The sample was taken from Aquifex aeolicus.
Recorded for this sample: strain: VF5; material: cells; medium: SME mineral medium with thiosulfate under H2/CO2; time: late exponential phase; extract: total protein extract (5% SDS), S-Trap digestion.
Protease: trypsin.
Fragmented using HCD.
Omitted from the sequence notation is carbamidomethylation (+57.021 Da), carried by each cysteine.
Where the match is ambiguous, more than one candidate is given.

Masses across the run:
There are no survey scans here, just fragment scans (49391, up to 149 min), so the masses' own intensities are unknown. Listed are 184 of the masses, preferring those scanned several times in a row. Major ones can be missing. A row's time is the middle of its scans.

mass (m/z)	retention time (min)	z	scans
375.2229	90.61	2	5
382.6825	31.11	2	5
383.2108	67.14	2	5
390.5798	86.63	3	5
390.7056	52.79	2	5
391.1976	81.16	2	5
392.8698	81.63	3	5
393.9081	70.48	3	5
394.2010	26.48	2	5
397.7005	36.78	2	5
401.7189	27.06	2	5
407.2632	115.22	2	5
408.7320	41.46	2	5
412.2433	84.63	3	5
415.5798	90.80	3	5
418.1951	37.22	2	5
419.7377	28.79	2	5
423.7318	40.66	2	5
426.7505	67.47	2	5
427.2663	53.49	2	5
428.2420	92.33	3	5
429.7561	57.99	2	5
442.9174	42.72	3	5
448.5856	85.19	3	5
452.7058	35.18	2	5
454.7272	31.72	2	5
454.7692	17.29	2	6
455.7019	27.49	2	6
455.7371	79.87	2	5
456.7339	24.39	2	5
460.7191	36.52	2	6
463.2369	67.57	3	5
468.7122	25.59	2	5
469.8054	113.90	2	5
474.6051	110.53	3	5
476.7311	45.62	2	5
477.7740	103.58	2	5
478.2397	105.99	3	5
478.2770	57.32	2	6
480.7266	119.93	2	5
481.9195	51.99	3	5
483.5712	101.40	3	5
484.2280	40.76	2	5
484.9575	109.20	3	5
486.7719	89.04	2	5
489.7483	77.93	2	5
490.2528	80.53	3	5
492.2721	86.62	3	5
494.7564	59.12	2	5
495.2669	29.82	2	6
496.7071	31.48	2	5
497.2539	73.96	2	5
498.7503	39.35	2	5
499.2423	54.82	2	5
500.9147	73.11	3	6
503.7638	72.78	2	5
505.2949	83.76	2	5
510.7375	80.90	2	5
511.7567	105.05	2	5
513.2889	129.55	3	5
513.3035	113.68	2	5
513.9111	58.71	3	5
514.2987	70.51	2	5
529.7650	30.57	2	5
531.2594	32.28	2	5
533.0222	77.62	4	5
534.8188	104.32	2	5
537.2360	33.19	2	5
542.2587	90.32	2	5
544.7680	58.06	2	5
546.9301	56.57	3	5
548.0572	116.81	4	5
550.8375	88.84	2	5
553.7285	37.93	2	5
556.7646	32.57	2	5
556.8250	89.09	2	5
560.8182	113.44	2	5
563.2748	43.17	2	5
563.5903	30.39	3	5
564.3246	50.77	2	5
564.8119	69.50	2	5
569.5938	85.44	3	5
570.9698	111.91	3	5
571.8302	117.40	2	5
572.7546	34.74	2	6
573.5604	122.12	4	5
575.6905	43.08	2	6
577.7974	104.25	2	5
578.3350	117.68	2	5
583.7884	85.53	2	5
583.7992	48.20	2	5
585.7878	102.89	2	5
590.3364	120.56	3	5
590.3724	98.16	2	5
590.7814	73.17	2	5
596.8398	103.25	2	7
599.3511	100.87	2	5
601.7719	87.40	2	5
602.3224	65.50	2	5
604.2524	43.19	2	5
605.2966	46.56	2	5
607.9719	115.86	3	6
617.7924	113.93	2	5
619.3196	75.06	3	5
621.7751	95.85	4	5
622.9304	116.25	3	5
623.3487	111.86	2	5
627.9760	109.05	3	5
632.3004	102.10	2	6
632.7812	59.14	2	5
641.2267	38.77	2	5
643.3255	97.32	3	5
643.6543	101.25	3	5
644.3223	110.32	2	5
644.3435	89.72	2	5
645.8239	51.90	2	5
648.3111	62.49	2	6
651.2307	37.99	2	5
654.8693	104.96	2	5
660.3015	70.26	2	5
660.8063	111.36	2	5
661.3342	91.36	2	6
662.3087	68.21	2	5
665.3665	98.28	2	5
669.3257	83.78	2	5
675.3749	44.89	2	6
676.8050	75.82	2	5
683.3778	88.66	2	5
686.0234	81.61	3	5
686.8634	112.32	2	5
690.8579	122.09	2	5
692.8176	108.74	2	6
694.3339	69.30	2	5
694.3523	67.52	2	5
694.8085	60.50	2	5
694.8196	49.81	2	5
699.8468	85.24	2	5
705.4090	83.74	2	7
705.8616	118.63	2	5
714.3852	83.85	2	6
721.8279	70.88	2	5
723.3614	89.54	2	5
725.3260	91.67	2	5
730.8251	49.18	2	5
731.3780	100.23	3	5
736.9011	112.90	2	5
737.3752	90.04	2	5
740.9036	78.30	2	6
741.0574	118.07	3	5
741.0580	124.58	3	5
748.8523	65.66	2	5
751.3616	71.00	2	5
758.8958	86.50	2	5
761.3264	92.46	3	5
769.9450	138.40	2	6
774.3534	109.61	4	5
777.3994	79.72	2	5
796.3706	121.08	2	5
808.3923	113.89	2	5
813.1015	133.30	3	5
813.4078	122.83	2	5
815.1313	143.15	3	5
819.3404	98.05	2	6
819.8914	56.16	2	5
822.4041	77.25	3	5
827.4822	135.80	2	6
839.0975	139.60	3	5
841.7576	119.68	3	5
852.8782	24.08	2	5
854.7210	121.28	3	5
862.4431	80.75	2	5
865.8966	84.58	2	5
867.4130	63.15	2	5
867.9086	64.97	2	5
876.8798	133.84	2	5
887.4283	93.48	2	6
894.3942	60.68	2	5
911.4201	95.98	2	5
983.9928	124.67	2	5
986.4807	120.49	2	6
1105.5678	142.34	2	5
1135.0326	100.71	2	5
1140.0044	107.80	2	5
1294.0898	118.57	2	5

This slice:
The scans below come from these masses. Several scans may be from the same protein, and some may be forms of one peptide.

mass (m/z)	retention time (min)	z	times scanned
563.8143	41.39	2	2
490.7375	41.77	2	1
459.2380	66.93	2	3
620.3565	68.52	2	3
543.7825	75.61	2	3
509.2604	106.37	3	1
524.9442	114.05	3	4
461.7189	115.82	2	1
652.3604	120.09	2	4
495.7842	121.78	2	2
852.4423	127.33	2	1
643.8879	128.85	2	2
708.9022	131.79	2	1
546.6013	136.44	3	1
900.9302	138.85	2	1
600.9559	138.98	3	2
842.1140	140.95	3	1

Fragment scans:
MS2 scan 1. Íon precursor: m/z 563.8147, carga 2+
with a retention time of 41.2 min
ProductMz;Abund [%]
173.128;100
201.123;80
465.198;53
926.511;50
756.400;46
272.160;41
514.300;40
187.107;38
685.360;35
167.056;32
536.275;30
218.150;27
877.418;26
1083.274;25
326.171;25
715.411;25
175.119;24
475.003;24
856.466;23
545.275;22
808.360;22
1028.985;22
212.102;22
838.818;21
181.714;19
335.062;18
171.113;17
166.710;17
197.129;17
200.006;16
Sequence: TVAVAGNPNVGK
Assignment confidence: highly likely
Other contenders: none in contention
From: Ferrous iron transport protein B (feoB, O67296)
Fragment assignments:
a2	173.128
b2	201.123
y10	926.511
y8	756.400
b3	272.160
y5	514.300
y2-NH3	187.107
y7	685.360
int. NP	212.102
int. VA	171.113

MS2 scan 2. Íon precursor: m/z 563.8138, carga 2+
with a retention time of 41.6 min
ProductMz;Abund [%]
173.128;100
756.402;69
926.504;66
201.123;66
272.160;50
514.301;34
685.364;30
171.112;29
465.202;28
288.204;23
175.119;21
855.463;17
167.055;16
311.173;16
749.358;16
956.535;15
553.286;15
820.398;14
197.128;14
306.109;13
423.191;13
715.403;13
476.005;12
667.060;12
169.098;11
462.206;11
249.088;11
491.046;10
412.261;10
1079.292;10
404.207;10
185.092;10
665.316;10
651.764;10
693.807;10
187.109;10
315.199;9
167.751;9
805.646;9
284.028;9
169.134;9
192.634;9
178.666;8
Same precursor as scan 1 and at about the same time. The peaks in common include scan 1's b2, b3, y5, y7, y8 and y10.
Sequence: TVAVAGNPNVGK
Assignment confidence: highly likely
Other contenders: none in contention
From: Ferrous iron transport protein B (feoB, O67296)
Fragment assignments:
a2	173.128
y8	756.402
y10	926.504
b2	201.123
b3	272.160
y5	514.301
y7	685.364
int. VA	171.112
y9	855.463
int. PNV	311.173
y2-NH3	187.109

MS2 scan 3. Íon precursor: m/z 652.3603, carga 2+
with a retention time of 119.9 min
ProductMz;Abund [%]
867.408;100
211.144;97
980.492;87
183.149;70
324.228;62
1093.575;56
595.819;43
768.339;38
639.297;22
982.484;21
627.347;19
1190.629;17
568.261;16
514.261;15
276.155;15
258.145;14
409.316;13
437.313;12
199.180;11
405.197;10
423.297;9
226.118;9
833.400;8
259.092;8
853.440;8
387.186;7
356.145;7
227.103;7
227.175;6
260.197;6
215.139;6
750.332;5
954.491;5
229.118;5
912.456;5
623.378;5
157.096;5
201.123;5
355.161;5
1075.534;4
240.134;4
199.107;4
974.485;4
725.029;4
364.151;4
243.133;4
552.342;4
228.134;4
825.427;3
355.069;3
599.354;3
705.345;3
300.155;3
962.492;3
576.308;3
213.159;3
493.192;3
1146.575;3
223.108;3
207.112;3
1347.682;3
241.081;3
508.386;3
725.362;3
Sequence: LPLIVEAYEEK
Assignment confidence: almost certain
Other contenders: none in contention
From: Ferrous iron transport protein B (feoB, O67296)
Fragment assignments:
y7	867.408
b2	211.144
y8	980.492
a2	183.149
b3	324.228
y9	1093.575
y10²⁺	595.819
y6	768.339
y5	639.297
y10	1190.629
y4	568.261
y2	276.155
y2-H2O	258.145
a4	409.316
b4	437.313
int. LI-CO	199.180
y3	405.197
int. PLIV	423.297
int. EE	259.092
y3-H2O	387.186
int. LI	227.175
y6-H2O	750.332
int. VE	229.118
int. PLIVEA	623.378
int. VE-CO	201.123
int. EAY	364.151
int. PLIVE	552.342
int. VEA	300.155
int. IV	213.159
int. EAYE	493.192
int. EE-H2O	241.081

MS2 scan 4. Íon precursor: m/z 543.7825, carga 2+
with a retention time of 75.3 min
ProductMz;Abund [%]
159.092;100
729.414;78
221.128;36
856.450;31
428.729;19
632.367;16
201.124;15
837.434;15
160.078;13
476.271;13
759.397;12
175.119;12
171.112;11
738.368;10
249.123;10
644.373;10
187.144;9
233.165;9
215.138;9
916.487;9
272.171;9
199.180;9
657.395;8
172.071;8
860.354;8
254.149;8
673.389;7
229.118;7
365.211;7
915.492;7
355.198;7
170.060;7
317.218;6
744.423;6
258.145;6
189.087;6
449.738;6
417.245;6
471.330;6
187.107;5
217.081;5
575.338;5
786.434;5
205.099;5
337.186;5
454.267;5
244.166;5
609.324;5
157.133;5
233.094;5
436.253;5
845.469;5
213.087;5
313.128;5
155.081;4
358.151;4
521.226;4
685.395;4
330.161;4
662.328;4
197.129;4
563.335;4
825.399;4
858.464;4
Sequence: GNWPGVTVEK
Assignment confidence: almost certain
Other contenders: none in contention
From: Ferrous iron transport protein B (feoB, O67296)
Fragment assignments:
immonium W	159.092
y7	729.414
y6	632.367
y4	476.271
b2	172.071
int. PGV	254.149
y7²⁺	365.211
y8	915.492
int. PGVT	355.198
y2-H2O	258.145
y8-NH3²⁺	449.738
y5	575.338
int. PGVTV	454.267
b3	358.151

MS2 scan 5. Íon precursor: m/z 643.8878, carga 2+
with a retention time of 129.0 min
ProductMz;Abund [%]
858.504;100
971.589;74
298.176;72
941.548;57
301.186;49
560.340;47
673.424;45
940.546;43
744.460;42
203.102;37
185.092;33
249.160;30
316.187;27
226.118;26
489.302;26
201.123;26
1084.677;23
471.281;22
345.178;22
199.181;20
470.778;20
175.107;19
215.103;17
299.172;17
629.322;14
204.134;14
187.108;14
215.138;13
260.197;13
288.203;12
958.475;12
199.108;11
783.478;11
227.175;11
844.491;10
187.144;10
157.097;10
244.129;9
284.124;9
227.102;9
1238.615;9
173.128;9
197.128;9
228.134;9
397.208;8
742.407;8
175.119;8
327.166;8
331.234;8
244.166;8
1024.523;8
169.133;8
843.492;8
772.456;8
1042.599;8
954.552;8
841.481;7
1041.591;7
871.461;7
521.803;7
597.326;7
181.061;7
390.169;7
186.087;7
Sequence: TTILNAIAGTALK
Assignment confidence: almost certain
Other contenders: none in contention
From: Ferrous iron transport protein B (feoB, O67296)
Fragment assignments:
y9	858.504
y10	971.589
b3-H2O	298.176
y6	560.340
y7	673.424
y8	744.460
b2	203.102
b2-H2O	185.092
b3	316.187
y5	489.302
y11	1084.677
int. IL-CO	199.181
a2	175.107
int. LNA	299.172
int. TI	215.138
y2	260.197
int. IL	227.175
int. TI-CO	187.144
int. TI-H2O	197.128
int. LN	228.134
y3	331.234
y9-NH3	841.481
b6-NH3	597.326
int. NA	186.087

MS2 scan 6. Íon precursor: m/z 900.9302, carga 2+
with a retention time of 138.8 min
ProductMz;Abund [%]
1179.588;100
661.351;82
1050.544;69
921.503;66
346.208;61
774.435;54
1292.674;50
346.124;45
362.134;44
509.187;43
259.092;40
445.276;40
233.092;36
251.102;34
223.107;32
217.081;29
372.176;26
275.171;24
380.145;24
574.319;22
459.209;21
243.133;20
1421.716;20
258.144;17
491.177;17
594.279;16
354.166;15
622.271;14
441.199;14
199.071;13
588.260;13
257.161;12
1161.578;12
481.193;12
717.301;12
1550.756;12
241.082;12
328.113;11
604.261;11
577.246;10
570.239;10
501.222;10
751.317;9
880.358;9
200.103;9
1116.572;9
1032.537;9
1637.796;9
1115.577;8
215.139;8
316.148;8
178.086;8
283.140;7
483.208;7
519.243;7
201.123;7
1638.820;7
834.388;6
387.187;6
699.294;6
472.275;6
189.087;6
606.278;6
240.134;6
Sequence: YSEELEEFLSEVAQK
Assignment confidence: almost certain
Other contenders: none in contention
From: Ferrous iron transport protein B (feoB, O67296)
Fragment assignments:
y10	1179.588
y6	661.351
y9	1050.544
y8	921.503
y3	346.208
y7	774.435
y11	1292.674
int. SEE	346.124
b3-H2O	362.134
b4	509.187
int. EE	259.092
y4	445.276
b2-H2O	233.092
b2	251.102
a2	223.107
int. SE	217.081
int. EEL	372.176
y2	275.171
b3	380.145
y5	574.319
int. SEEL	459.209
int. EL	243.133
y12	1421.716
y2-NH3	258.144
b4-H2O	491.177
a5	594.279
int. EEL-H2O	354.166
b5	622.271
int. SE-H2O	199.071
y2-H2O	257.161
y10-H2O	1161.578
a4	481.193
y13	1550.756
int. EE-H2O	241.082
int. SEE-H2O	328.113
b5-H2O	604.261
int. EELE	501.222
b6	751.317
b7	880.358
int. AQ	200.103
y9-H2O	1032.537
y14	1637.796
int. EL-CO	215.139
int. SEV	316.148
int. LEEF	519.243
int. LS	201.123
int. SEVA	387.187
int. SE-CO	189.087

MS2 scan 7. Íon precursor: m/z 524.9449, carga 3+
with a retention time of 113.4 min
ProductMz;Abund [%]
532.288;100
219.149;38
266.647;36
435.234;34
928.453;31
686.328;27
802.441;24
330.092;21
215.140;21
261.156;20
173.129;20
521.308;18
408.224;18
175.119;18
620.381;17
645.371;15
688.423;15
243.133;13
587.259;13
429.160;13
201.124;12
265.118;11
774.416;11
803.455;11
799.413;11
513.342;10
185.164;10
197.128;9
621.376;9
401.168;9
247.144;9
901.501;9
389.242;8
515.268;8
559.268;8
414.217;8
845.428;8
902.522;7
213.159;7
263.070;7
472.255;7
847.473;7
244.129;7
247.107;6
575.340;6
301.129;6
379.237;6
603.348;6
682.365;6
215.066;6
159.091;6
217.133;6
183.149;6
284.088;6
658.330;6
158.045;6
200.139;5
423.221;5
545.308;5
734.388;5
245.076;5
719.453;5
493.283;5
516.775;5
Sequence: GASSHFVIELPPYR
Assignment confidence: almost certain
Other contenders: none in contention
From: Ferrous iron transport protein B (feoB, O67296)
Fragment assignments:
y4	532.288
y4²⁺	266.647
y3	435.234
b9	928.453
b7	686.328
y1	175.119
y5	645.371
b6	587.259
y6	774.416
b8	799.413
y4-NH3	515.268
a7	658.330

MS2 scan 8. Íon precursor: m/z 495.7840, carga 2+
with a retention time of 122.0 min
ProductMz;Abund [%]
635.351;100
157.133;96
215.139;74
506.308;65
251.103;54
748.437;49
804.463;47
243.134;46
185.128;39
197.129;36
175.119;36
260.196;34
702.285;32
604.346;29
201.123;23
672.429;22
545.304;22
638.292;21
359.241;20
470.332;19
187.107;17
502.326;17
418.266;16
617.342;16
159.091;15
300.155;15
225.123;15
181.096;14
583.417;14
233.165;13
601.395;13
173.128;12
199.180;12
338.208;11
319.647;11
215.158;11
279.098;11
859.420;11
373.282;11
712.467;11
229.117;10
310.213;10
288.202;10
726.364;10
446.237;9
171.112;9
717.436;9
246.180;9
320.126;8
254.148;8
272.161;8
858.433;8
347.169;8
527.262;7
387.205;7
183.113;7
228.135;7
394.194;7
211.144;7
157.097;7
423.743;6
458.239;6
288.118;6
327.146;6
Sequence: ELIEFALR
Assignment confidence: almost certain
Other contenders: none in contention
From: Ferrous iron transport protein B (feoB, O67296)
Fragment assignments:
y5	635.351
a2	215.139
y4	506.308
y6	748.437
b2	243.134
y1	175.119
y3	359.241
y5-H2O	617.342
b2-H2O	225.123
b3-H2O	338.208
y2	288.202

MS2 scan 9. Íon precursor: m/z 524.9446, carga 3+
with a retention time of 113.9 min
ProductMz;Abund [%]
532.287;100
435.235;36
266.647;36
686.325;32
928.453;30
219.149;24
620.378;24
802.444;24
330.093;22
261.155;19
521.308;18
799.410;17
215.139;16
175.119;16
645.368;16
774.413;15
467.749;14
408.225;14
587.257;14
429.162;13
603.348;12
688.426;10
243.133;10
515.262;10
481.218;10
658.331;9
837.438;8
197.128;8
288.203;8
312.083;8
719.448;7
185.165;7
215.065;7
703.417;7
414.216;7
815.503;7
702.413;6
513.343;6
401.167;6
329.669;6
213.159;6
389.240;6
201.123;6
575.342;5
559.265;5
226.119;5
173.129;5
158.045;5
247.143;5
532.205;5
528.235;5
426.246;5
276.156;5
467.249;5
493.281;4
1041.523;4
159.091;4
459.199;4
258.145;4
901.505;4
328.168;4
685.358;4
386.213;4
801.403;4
Same precursor as scan 7 and at about the same time. Recurring here: that scan's b8, b9, y1, y3, y4, y4²⁺, y5 and y6.
Sequence: GASSHFVIELPPYR
Assignment confidence: almost certain
Other contenders: none in contention
From: Ferrous iron transport protein B (feoB, O67296)
Fragment assignments:
y4	532.287
y3	435.235
y4²⁺	266.647
b7	686.325
b9	928.453
int. FV-CO	219.149
b8	799.410
int. IE-CO	215.139
y1	175.119
y5	645.368
y6	774.413
b6	587.257
int. IE	243.133
y4-NH3	515.262
a7	658.331
int. VI-CO	185.165
int. VI	213.159
a6	559.265
int. FV	247.143
int. SSHF	459.199

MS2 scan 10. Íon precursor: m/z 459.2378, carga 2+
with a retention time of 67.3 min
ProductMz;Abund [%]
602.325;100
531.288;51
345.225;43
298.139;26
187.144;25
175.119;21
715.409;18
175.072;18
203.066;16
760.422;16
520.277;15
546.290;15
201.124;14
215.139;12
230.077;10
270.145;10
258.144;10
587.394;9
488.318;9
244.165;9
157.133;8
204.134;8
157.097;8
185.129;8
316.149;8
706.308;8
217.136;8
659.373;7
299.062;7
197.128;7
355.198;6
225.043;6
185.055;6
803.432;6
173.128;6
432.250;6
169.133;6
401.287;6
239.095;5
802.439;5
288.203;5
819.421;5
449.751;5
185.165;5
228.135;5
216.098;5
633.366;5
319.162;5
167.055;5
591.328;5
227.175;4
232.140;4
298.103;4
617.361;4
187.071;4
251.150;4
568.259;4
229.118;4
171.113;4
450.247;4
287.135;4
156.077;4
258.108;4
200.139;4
Sequence: DSLAADIGR
Assignment confidence: almost certain
Other contenders: none in contention
From: Ferrous iron transport protein B (feoB, O67296)
Fragment assignments:
y6	602.325
y5	531.288
y3	345.225
b3-H2O	298.139
y1	175.119
y7	715.409
a2	175.072
b2	203.066
int. SL	201.124
int. LA-CO	157.133
int. LA	185.129
b3	316.149
b2-H2O	185.055
int. SL-CO	173.128
y8	802.439
y2	232.140
int. AD	187.071
int. DI	229.118
int. IG	171.113
int. AAD	258.108

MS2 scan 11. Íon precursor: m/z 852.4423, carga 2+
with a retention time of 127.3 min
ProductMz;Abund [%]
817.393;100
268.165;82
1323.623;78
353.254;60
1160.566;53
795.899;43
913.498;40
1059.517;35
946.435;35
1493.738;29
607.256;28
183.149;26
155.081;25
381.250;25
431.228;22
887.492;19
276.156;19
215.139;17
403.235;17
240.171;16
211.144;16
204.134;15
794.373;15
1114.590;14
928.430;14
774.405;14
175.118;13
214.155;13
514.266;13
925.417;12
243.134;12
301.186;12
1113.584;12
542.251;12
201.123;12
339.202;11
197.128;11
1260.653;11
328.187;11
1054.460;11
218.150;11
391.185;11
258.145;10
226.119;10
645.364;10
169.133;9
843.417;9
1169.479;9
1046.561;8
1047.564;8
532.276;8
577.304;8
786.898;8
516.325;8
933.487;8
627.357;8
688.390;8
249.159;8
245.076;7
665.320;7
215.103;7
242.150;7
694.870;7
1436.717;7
Sequence: LPGIYTLEPISEDEK
Assignment confidence: almost certain
Other contenders: none in contention
From: Ferrous iron transport protein B (feoB, O67296)
Fragment assignments:
y7	817.393
b3	268.165
y11	1323.623
a4	353.254
y10	1160.566
y14²⁺	795.899
y9	1059.517
y8	946.435
y13	1493.738
y5	607.256
a2	183.149
int. PG	155.081
b4	381.250
int. PGIY	431.228
b8	887.492
y2	276.156
int. TL	215.139
a3	240.171
b2	211.144
y8-H2O	928.430
int. LE	243.134
int. IS	201.123
int. TL-H2O	197.128
y3	391.185
y2-H2O	258.145
b6	645.364
int. PGIYT	532.276
y14-H2O²⁺	786.898
b6-H2O	627.357
int. ED	245.076
y12	1436.717

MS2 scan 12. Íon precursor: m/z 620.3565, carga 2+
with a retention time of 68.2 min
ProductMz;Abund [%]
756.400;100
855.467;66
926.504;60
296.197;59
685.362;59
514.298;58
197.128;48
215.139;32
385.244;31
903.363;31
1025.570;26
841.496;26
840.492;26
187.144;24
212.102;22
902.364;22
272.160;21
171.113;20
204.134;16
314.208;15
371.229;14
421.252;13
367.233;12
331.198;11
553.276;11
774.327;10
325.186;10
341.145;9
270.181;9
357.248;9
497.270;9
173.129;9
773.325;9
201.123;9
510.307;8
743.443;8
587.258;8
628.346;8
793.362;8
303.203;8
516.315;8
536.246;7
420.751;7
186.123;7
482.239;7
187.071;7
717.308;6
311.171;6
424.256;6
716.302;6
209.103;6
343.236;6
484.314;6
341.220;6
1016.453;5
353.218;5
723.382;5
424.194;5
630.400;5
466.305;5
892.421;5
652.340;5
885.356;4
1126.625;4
Compared with scan 1, this peptide measures about 113.08 Da heavier. The peaks in common include scan 1's y5, y7, y8 and y10. Moved by the same mass: scan 1's b2 to 314.208 (b3 here), b3 to 385.244 (b4 here).
Sequence: ITVAVAGNPNVGK
Assignment confidence: almost certain
Other contenders: none in contention
From: Ferrous iron transport protein B (feoB, O67296)
Fragment assignments:
y8	756.400
y9	855.467
y10	926.504
b3-H2O	296.197
y7	685.362
y5	514.298
b2-H2O	197.128
b2	215.139
b4	385.244
y11	1025.570
a2	187.144
int. NP	212.102
int. TVA	272.160
int. VA	171.113
y2	204.134
b3	314.208
int. TVAV	371.229
b4-H2O	367.233
int. VAV	270.181
a4	357.248
y5-NH3	497.270
int. TV-CO	173.129
int. TV	201.123
y6	628.346
y3	303.203
y2-H2O	186.123
int. PNV	311.171
b5	484.314
int. VAVA	341.220
b5-H2O	466.305
y12	1126.625
Further peaks fit a co-eluting peptide: HATNYEGEIPNLGKPSK, charge 3, m/z 618.98; its peaks: b2 209.103, y3 331.198, b4 424.194, y5 516.315, b5 587.258, b6 716.302, y7 743.443, b7 773.325, y8 840.492, b8 902.364

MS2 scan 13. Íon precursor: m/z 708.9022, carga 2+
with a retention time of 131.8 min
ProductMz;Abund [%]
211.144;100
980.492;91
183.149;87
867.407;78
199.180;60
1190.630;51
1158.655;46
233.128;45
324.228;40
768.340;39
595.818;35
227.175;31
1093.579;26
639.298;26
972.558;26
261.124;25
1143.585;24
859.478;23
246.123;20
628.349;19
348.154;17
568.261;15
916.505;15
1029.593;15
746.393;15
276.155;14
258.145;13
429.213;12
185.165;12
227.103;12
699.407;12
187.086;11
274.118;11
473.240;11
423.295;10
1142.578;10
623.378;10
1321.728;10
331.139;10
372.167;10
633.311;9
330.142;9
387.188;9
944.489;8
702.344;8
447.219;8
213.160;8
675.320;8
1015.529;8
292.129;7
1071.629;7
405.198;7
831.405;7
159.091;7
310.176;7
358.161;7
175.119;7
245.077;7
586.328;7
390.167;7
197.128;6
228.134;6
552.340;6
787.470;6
Relative to scan 3, the neutral mass is about 113.08 Da heavier. Recurring here: that scan's y4, y5, y6, y7, y8, y9, y10 and y10²⁺. Moved by the same mass: that scan's b2 to 324.228 (b3 here).
Sequence: ILPLIVEAYEEK
Assignment confidence: almost certain
Other contenders: none in contention
From: Ferrous iron transport protein B (feoB, O67296)
Fragment assignments:
int. LP	211.144
y8	980.492
int. LP-CO	183.149
y7	867.407
a2	199.180
y10	1190.630
b3	324.228
y6	768.340
y10²⁺	595.818
b2	227.175
y9	1093.579
y5	639.298
y4	568.261
y2	276.155
y2-H2O	258.145
int. IV-CO	185.165
int. PLIV	423.295
int. PLIVEA	623.378
y3-H2O	387.188
int. IV	213.160
y3	405.198
int. PLIVE	552.340

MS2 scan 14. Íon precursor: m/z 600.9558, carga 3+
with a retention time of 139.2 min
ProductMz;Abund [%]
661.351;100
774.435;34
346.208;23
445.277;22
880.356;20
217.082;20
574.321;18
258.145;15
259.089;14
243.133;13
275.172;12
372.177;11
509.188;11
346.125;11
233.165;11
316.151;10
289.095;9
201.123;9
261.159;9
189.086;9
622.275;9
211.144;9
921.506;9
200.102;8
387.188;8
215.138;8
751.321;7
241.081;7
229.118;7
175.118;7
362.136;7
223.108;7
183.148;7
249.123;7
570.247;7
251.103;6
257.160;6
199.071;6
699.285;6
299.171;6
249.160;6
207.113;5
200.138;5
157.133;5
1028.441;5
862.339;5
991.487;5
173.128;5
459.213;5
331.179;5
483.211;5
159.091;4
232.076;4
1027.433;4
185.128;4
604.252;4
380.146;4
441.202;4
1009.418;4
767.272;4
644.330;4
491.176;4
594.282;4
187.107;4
Same neutral mass as scan 6, in a different charge state and at about the same time. Recurring here: scan 6's b7, y2, y3, y4, y5, y6, y7 and y8.
Sequence: YSEELEEFLSEVAQK
Assignment confidence: almost certain
Other contenders: none in contention
From: Ferrous iron transport protein B (feoB, O67296)
Fragment assignments:
y6	661.351
y7	774.435
y3	346.208
y4	445.277
b7	880.356
int. SE	217.082
y5	574.321
y2-NH3	258.145
int. EL	243.133
y2	275.172
int. EEL	372.177
b4	509.188
int. SEE	346.125
int. FL-CO	233.165
int. SEV	316.151
int. LS	201.123
int. FL	261.159
int. SE-CO	189.086
b5	622.275
y8	921.506
int. AQ	200.102
int. SEVA	387.188
int. EL-CO	215.138
b6	751.321
int. EV	229.118
b3-H2O	362.136
a2	223.108
b2	251.103
y2-H2O	257.160
int. SE-H2O	199.071
int. VAQ	299.171
b8 isotope	1028.441
b7-H2O	862.339
int. LS-CO	173.128
y6²⁺	331.179
b8	1027.433
b3	380.146
b8-H2O	1009.418
y6-NH3	644.330
b4-H2O	491.176

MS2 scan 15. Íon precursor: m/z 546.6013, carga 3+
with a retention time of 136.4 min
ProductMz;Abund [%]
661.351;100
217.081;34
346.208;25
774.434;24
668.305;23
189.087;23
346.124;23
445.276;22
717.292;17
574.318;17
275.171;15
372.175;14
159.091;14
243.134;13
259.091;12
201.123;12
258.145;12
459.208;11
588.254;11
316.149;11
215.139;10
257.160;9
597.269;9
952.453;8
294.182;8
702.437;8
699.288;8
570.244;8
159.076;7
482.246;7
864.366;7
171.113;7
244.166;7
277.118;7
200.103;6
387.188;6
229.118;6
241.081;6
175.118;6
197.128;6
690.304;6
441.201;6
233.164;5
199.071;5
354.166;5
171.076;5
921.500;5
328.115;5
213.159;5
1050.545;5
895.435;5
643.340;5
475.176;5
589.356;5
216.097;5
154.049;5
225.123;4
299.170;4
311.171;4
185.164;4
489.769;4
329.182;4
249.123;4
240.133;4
Compared with scan 14, the neutral mass is about 163.06 Da lighter. Recurring here: that scan's y2, y3, y4, y5, y6, y7 and y8. Moved by the same mass: scan 14's b3 to 217.081 (b2 here), b4 to 346.124 (b3 here), b5 to 459.208 (b4 here), b6 to 588.254 (b5 here), b7 to 717.292 (b6 here).
Sequence: SEELEEFLSEVAQK
Assignment confidence: almost certain
Other contenders: none in contention
From: Ferrous iron transport protein B (feoB, O67296)
Fragment assignments:
y6	661.351
b2	217.081
y3	346.208
y7	774.434
a2	189.087
b3	346.124
y4	445.276
b6	717.292
y5	574.318
y2	275.171
int. EEL	372.175
int. EL	243.134
int. EE	259.091
int. LS	201.123
y2-NH3	258.145
b4	459.208
b5	588.254
int. SEV	316.149
int. EL-CO	215.139
y2-H2O	257.160
b6-H2O	699.288
b5-H2O	570.244
b7	864.366
int. VA	171.113
int. EF	277.118
int. AQ	200.103
int. SEVA	387.188
int. EV	229.118
int. EE-H2O	241.081
b4-H2O	441.201
b2-H2O	199.071
int. EEL-H2O	354.166
y8	921.500
b3-H2O	328.115
y9	1050.545
y6-H2O	643.340
int. EL-H2O	225.123
int. VAQ	299.170
y3-NH3	329.182
int. EF-CO	249.123

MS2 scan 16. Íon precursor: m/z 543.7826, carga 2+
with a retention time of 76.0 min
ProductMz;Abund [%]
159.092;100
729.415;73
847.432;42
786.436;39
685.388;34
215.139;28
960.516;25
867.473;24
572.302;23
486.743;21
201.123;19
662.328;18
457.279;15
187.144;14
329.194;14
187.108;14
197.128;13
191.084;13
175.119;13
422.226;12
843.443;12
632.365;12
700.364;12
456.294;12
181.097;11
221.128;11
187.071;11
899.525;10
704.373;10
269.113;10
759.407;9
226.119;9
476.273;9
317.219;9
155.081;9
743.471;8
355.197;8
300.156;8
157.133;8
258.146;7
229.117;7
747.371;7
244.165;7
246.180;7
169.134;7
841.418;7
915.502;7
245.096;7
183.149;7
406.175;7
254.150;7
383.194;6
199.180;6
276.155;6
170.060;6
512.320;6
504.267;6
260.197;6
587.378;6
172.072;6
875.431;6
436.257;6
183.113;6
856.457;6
The same precursor as scan 4. The peaks in common include scan 4's b2, y4, y6, y7 and y8.
Sequence: GNWPGVTVEK
Assignment confidence: almost certain
Other contenders: none in contention
From: Ferrous iron transport protein B (feoB, O67296)
Fragment assignments:
immonium W	159.092
y7	729.415
y6	632.365
y4	476.273
int. PGVT	355.197
y2-H2O	258.146
y8	915.502
int. PGV	254.150
y2	276.155
b2	172.072

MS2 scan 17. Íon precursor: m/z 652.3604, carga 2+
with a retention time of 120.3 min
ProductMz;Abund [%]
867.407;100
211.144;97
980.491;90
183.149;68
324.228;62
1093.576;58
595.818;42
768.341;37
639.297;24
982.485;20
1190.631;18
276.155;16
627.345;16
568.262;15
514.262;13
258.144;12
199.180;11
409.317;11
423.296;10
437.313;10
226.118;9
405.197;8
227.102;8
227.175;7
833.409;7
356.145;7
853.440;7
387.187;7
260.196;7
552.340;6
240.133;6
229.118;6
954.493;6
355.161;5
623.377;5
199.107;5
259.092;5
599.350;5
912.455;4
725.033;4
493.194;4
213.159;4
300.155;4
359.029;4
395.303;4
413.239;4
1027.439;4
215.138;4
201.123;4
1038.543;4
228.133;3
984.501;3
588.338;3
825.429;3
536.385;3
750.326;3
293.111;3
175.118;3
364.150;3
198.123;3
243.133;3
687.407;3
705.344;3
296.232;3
The same precursor as scan 3 and at about the same time. The peaks in common include that scan's y4, y5, y6, y7, y8, y9, y10 and y10²⁺.
Sequence: LPLIVEAYEEK
Assignment confidence: almost certain
Other contenders: none in contention
From: Ferrous iron transport protein B (feoB, O67296)
Fragment assignments:
y7	867.407
b2	211.144
y8	980.491
a2	183.149
b3	324.228
y9	1093.576
y10²⁺	595.818
y6	768.341
y5	639.297
y10	1190.631
y2	276.155
y4	568.262
y2-H2O	258.144
int. LI-CO	199.180
a4	409.317
int. PLIV	423.296
b4	437.313
y3	405.197
int. LI	227.175
y3-H2O	387.187
int. PLIVE	552.340
int. VE	229.118
int. PLIVEA	623.377
int. EE	259.092
int. EAYE	493.194
int. IV	213.159
int. VEA	300.155
int. IVEA	413.239
int. VE-CO	201.123
b5	536.385
y6-H2O	750.326
int. YE	293.111
int. EAY	364.150
a3	296.232

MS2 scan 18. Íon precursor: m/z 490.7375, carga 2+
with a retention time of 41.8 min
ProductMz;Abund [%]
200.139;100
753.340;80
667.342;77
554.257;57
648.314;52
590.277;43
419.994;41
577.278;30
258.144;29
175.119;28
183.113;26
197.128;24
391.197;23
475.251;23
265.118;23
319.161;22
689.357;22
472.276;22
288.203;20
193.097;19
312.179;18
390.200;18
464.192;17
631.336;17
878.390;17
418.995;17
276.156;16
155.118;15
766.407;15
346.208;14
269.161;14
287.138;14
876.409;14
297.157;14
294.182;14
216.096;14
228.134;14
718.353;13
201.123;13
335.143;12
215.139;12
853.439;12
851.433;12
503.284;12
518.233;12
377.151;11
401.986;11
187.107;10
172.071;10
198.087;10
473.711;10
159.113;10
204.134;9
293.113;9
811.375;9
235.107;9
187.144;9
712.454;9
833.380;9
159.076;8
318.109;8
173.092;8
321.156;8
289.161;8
Sequence: NLYDEAQK
Assignment confidence: highly likely
Other contenders: none in contention
From: Ferrous iron transport protein B (feoB, O67296)
Fragment assignments:
a2	200.139
y6	753.340
y5	590.277
y2-NH3	258.144
b3	391.197
y4	475.251
y3	346.208
b2	228.134

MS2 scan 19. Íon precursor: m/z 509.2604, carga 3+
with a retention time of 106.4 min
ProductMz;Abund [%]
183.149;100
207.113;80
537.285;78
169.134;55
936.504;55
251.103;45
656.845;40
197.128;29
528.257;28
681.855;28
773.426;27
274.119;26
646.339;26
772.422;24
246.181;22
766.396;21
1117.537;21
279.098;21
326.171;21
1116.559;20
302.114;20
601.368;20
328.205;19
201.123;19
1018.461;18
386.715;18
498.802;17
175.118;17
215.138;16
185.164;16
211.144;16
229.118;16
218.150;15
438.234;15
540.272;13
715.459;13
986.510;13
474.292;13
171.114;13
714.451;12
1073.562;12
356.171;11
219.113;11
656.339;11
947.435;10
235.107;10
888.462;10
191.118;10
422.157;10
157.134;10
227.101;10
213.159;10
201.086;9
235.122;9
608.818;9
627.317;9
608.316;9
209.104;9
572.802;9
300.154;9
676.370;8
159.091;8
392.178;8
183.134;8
Sequence: YAFAHGIYEEVVK
Assignment confidence: almost certain
Other contenders: none in contention
From: Ferrous iron transport protein B (feoB, O67296)
Fragment assignments:
a2	207.113
y9²⁺	537.285
y8	936.504
y12²⁺	681.855
y11²⁺	646.339
y2	246.181
y6	766.396
y4	474.292
y9	1073.562
int. FAH	356.171
b2	235.107
int. YEE	422.157
y10²⁺	572.802

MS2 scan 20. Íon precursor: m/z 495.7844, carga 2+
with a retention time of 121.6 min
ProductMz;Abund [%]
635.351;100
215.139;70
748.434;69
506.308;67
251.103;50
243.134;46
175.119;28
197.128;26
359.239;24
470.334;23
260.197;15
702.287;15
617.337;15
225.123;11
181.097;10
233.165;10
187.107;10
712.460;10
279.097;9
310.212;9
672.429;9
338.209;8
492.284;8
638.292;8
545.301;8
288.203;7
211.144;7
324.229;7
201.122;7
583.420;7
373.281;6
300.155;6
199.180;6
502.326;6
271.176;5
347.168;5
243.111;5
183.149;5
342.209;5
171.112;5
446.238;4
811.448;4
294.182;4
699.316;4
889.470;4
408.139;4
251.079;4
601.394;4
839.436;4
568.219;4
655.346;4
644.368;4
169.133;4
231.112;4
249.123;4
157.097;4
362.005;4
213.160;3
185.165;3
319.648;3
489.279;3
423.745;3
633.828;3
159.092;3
Same precursor as scan 8 and at about the same time. The peaks in common include that scan's b2, y1, y2, y3, y4, y5 and y6.
Sequence: ELIEFALR
Assignment confidence: almost certain
Other contenders: none in contention
From: Ferrous iron transport protein B (feoB, O67296)
Fragment assignments:
y5	635.351
a2	215.139
y6	748.434
y4	506.308
b2	243.134
y1	175.119
y3	359.239
y5-H2O	617.337
b2-H2O	225.123
b3-H2O	338.209
y2	288.203
y2-NH3	271.176
y4-NH3	489.279

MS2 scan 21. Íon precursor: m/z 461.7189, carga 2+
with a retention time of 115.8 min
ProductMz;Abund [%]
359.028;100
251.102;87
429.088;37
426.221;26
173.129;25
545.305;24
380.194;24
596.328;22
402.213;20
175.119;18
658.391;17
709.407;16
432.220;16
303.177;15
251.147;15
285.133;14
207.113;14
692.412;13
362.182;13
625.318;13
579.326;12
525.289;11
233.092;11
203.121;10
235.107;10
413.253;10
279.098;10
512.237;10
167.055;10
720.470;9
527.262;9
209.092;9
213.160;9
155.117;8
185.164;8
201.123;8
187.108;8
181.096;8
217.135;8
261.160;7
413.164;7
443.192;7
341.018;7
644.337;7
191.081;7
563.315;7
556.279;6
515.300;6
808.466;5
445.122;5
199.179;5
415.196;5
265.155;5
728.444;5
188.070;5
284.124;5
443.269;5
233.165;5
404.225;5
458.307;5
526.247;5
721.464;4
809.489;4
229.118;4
Sequence: DYEIHFV
Assignment confidence: about even
Other contenders: none in contention
From: Ferrous iron transport protein B (feoB, O67296), if the peptide is right
Fragment assignments:
a2	251.102
y3	402.213
b2	279.098
y5	644.337
y4	515.300
y2	265.155

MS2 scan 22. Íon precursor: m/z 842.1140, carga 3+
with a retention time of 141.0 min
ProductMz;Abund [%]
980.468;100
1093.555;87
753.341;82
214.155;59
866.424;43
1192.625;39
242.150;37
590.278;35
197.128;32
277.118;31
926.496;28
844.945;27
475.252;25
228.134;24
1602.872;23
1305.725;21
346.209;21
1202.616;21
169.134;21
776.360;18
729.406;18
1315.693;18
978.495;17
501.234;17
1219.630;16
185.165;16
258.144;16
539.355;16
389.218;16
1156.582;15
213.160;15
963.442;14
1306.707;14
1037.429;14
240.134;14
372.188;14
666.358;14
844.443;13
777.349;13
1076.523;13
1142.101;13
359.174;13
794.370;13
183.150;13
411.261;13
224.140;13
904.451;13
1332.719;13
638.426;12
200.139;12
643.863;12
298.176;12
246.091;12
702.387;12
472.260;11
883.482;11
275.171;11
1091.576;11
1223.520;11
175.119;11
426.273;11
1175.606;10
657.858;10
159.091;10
Against scan 18, the neutral mass is about 1543.86 Da heavier. The peaks in common include that scan's y3, y4, y5 and y6.
Sequence: QLFEFEKPTVLVLNLYDEAQK
Assignment confidence: almost certain
Other contenders: none in contention
From: Ferrous iron transport protein B (feoB, O67296)
Fragment assignments:
y8	980.468
y9	1093.555
y6	753.341
a2	214.155
y7	866.424
y10	1192.625
b2	242.150
y5	590.278
int. FE	277.118
y4	475.252
int. LN	228.134
y14	1602.872
y3	346.209
b10-NH3	1202.616
b6-H2O	776.360
b11-NH3	1315.693
b4-NH3	501.234
b10	1219.630
int. VL-CO	185.165
y2-NH3	258.144
b3	389.218
int. VL	213.160
y8-NH3	963.442
b3-NH3	372.188
b6-NH3	777.349
y9-NH3	1076.523
y19²⁺	1142.101
b6	794.370
int. PTVL	411.261
b2-H2O	224.140
b7-H2O	904.451
b11	1332.719
int. LN-CO	200.139
int. PTV	298.176
y2	275.171
int. KPTV	426.273
b11-H2O²⁺	657.858

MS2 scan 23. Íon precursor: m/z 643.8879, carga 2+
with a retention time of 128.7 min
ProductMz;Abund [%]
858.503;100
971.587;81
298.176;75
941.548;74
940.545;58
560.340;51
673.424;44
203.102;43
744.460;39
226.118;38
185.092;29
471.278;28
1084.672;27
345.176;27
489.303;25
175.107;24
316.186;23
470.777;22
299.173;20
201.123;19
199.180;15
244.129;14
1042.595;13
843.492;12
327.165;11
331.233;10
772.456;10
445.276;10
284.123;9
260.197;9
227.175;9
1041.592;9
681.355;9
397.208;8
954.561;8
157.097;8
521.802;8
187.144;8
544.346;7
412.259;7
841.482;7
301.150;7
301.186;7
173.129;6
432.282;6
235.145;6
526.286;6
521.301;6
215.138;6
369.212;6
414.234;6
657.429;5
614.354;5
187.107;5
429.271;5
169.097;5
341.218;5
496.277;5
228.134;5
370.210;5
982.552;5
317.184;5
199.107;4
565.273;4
Same precursor as scan 5 and at about the same time. Recurring here: scan 5's y3, y5, y6, y7, y8, y9, y10 and y11.
Sequence: TTILNAIAGTALK
Assignment confidence: almost certain
Other contenders: none in contention
From: Ferrous iron transport protein B (feoB, O67296)
Fragment assignments:
y9	858.503
y10	971.587
b3-H2O	298.176
y6	560.340
y7	673.424
b2	203.102
y8	744.460
b2-H2O	185.092
y11	1084.672
y5	489.303
a2	175.107
b3	316.186
int. LNA	299.173
int. IL-CO	199.180
y3	331.233
y2	260.197
int. IL	227.175
y10-NH3	954.561
int. TI-CO	187.144
y9-NH3	841.482
int. AGTA	301.150
y4	432.282
b5-NH3	526.286
int. TI	215.138
b6	614.354
b4	429.271
int. ILN	341.218
int. LN	228.134
int. NAIA	370.210

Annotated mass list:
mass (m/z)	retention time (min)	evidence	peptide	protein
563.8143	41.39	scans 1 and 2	TVAVAGNPNVGK	feoB
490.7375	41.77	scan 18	NLYDEAQK	feoB
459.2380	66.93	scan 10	DSLAADIGR	feoB
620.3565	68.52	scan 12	ITVAVAGNPNVGK	feoB
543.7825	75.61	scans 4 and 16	GNWPGVTVEK	feoB
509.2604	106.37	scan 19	YAFAHGIYEEVVK	feoB
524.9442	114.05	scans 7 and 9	GASSHFVIELPPYR	feoB
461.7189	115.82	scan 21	DYEIHFV (uncertain)	feoB, if the peptide is right
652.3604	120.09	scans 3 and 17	LPLIVEAYEEK	feoB
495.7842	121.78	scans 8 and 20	ELIEFALR	feoB
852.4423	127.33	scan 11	LPGIYTLEPISEDEK	feoB
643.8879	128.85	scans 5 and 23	TTILNAIAGTALK	feoB
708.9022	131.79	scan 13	ILPLIVEAYEEK	feoB
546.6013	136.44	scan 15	SEELEEFLSEVAQK	feoB
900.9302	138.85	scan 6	YSEELEEFLSEVAQK	feoB
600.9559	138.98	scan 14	YSEELEEFLSEVAQK	feoB
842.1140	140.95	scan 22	QLFEFEKPTVLVLNLYDEAQK	feoB

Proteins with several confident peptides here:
- Scans 1, 2, 3, 4, 5, 6, 7, 8, 9, 10, 11, 12, 13, 14, 15, 16, 17, 18, 19, 20, 22 and 23: 15 peptides of Ferrous iron transport protein B (feoB, O67296). These scans cover residues 4-29, 31-40, 57-71, 103-123, 155-166, 173-187, 200-207, 232-244, 463-476 and 524-532 of its 689 residues. Scan 21 may belong here too.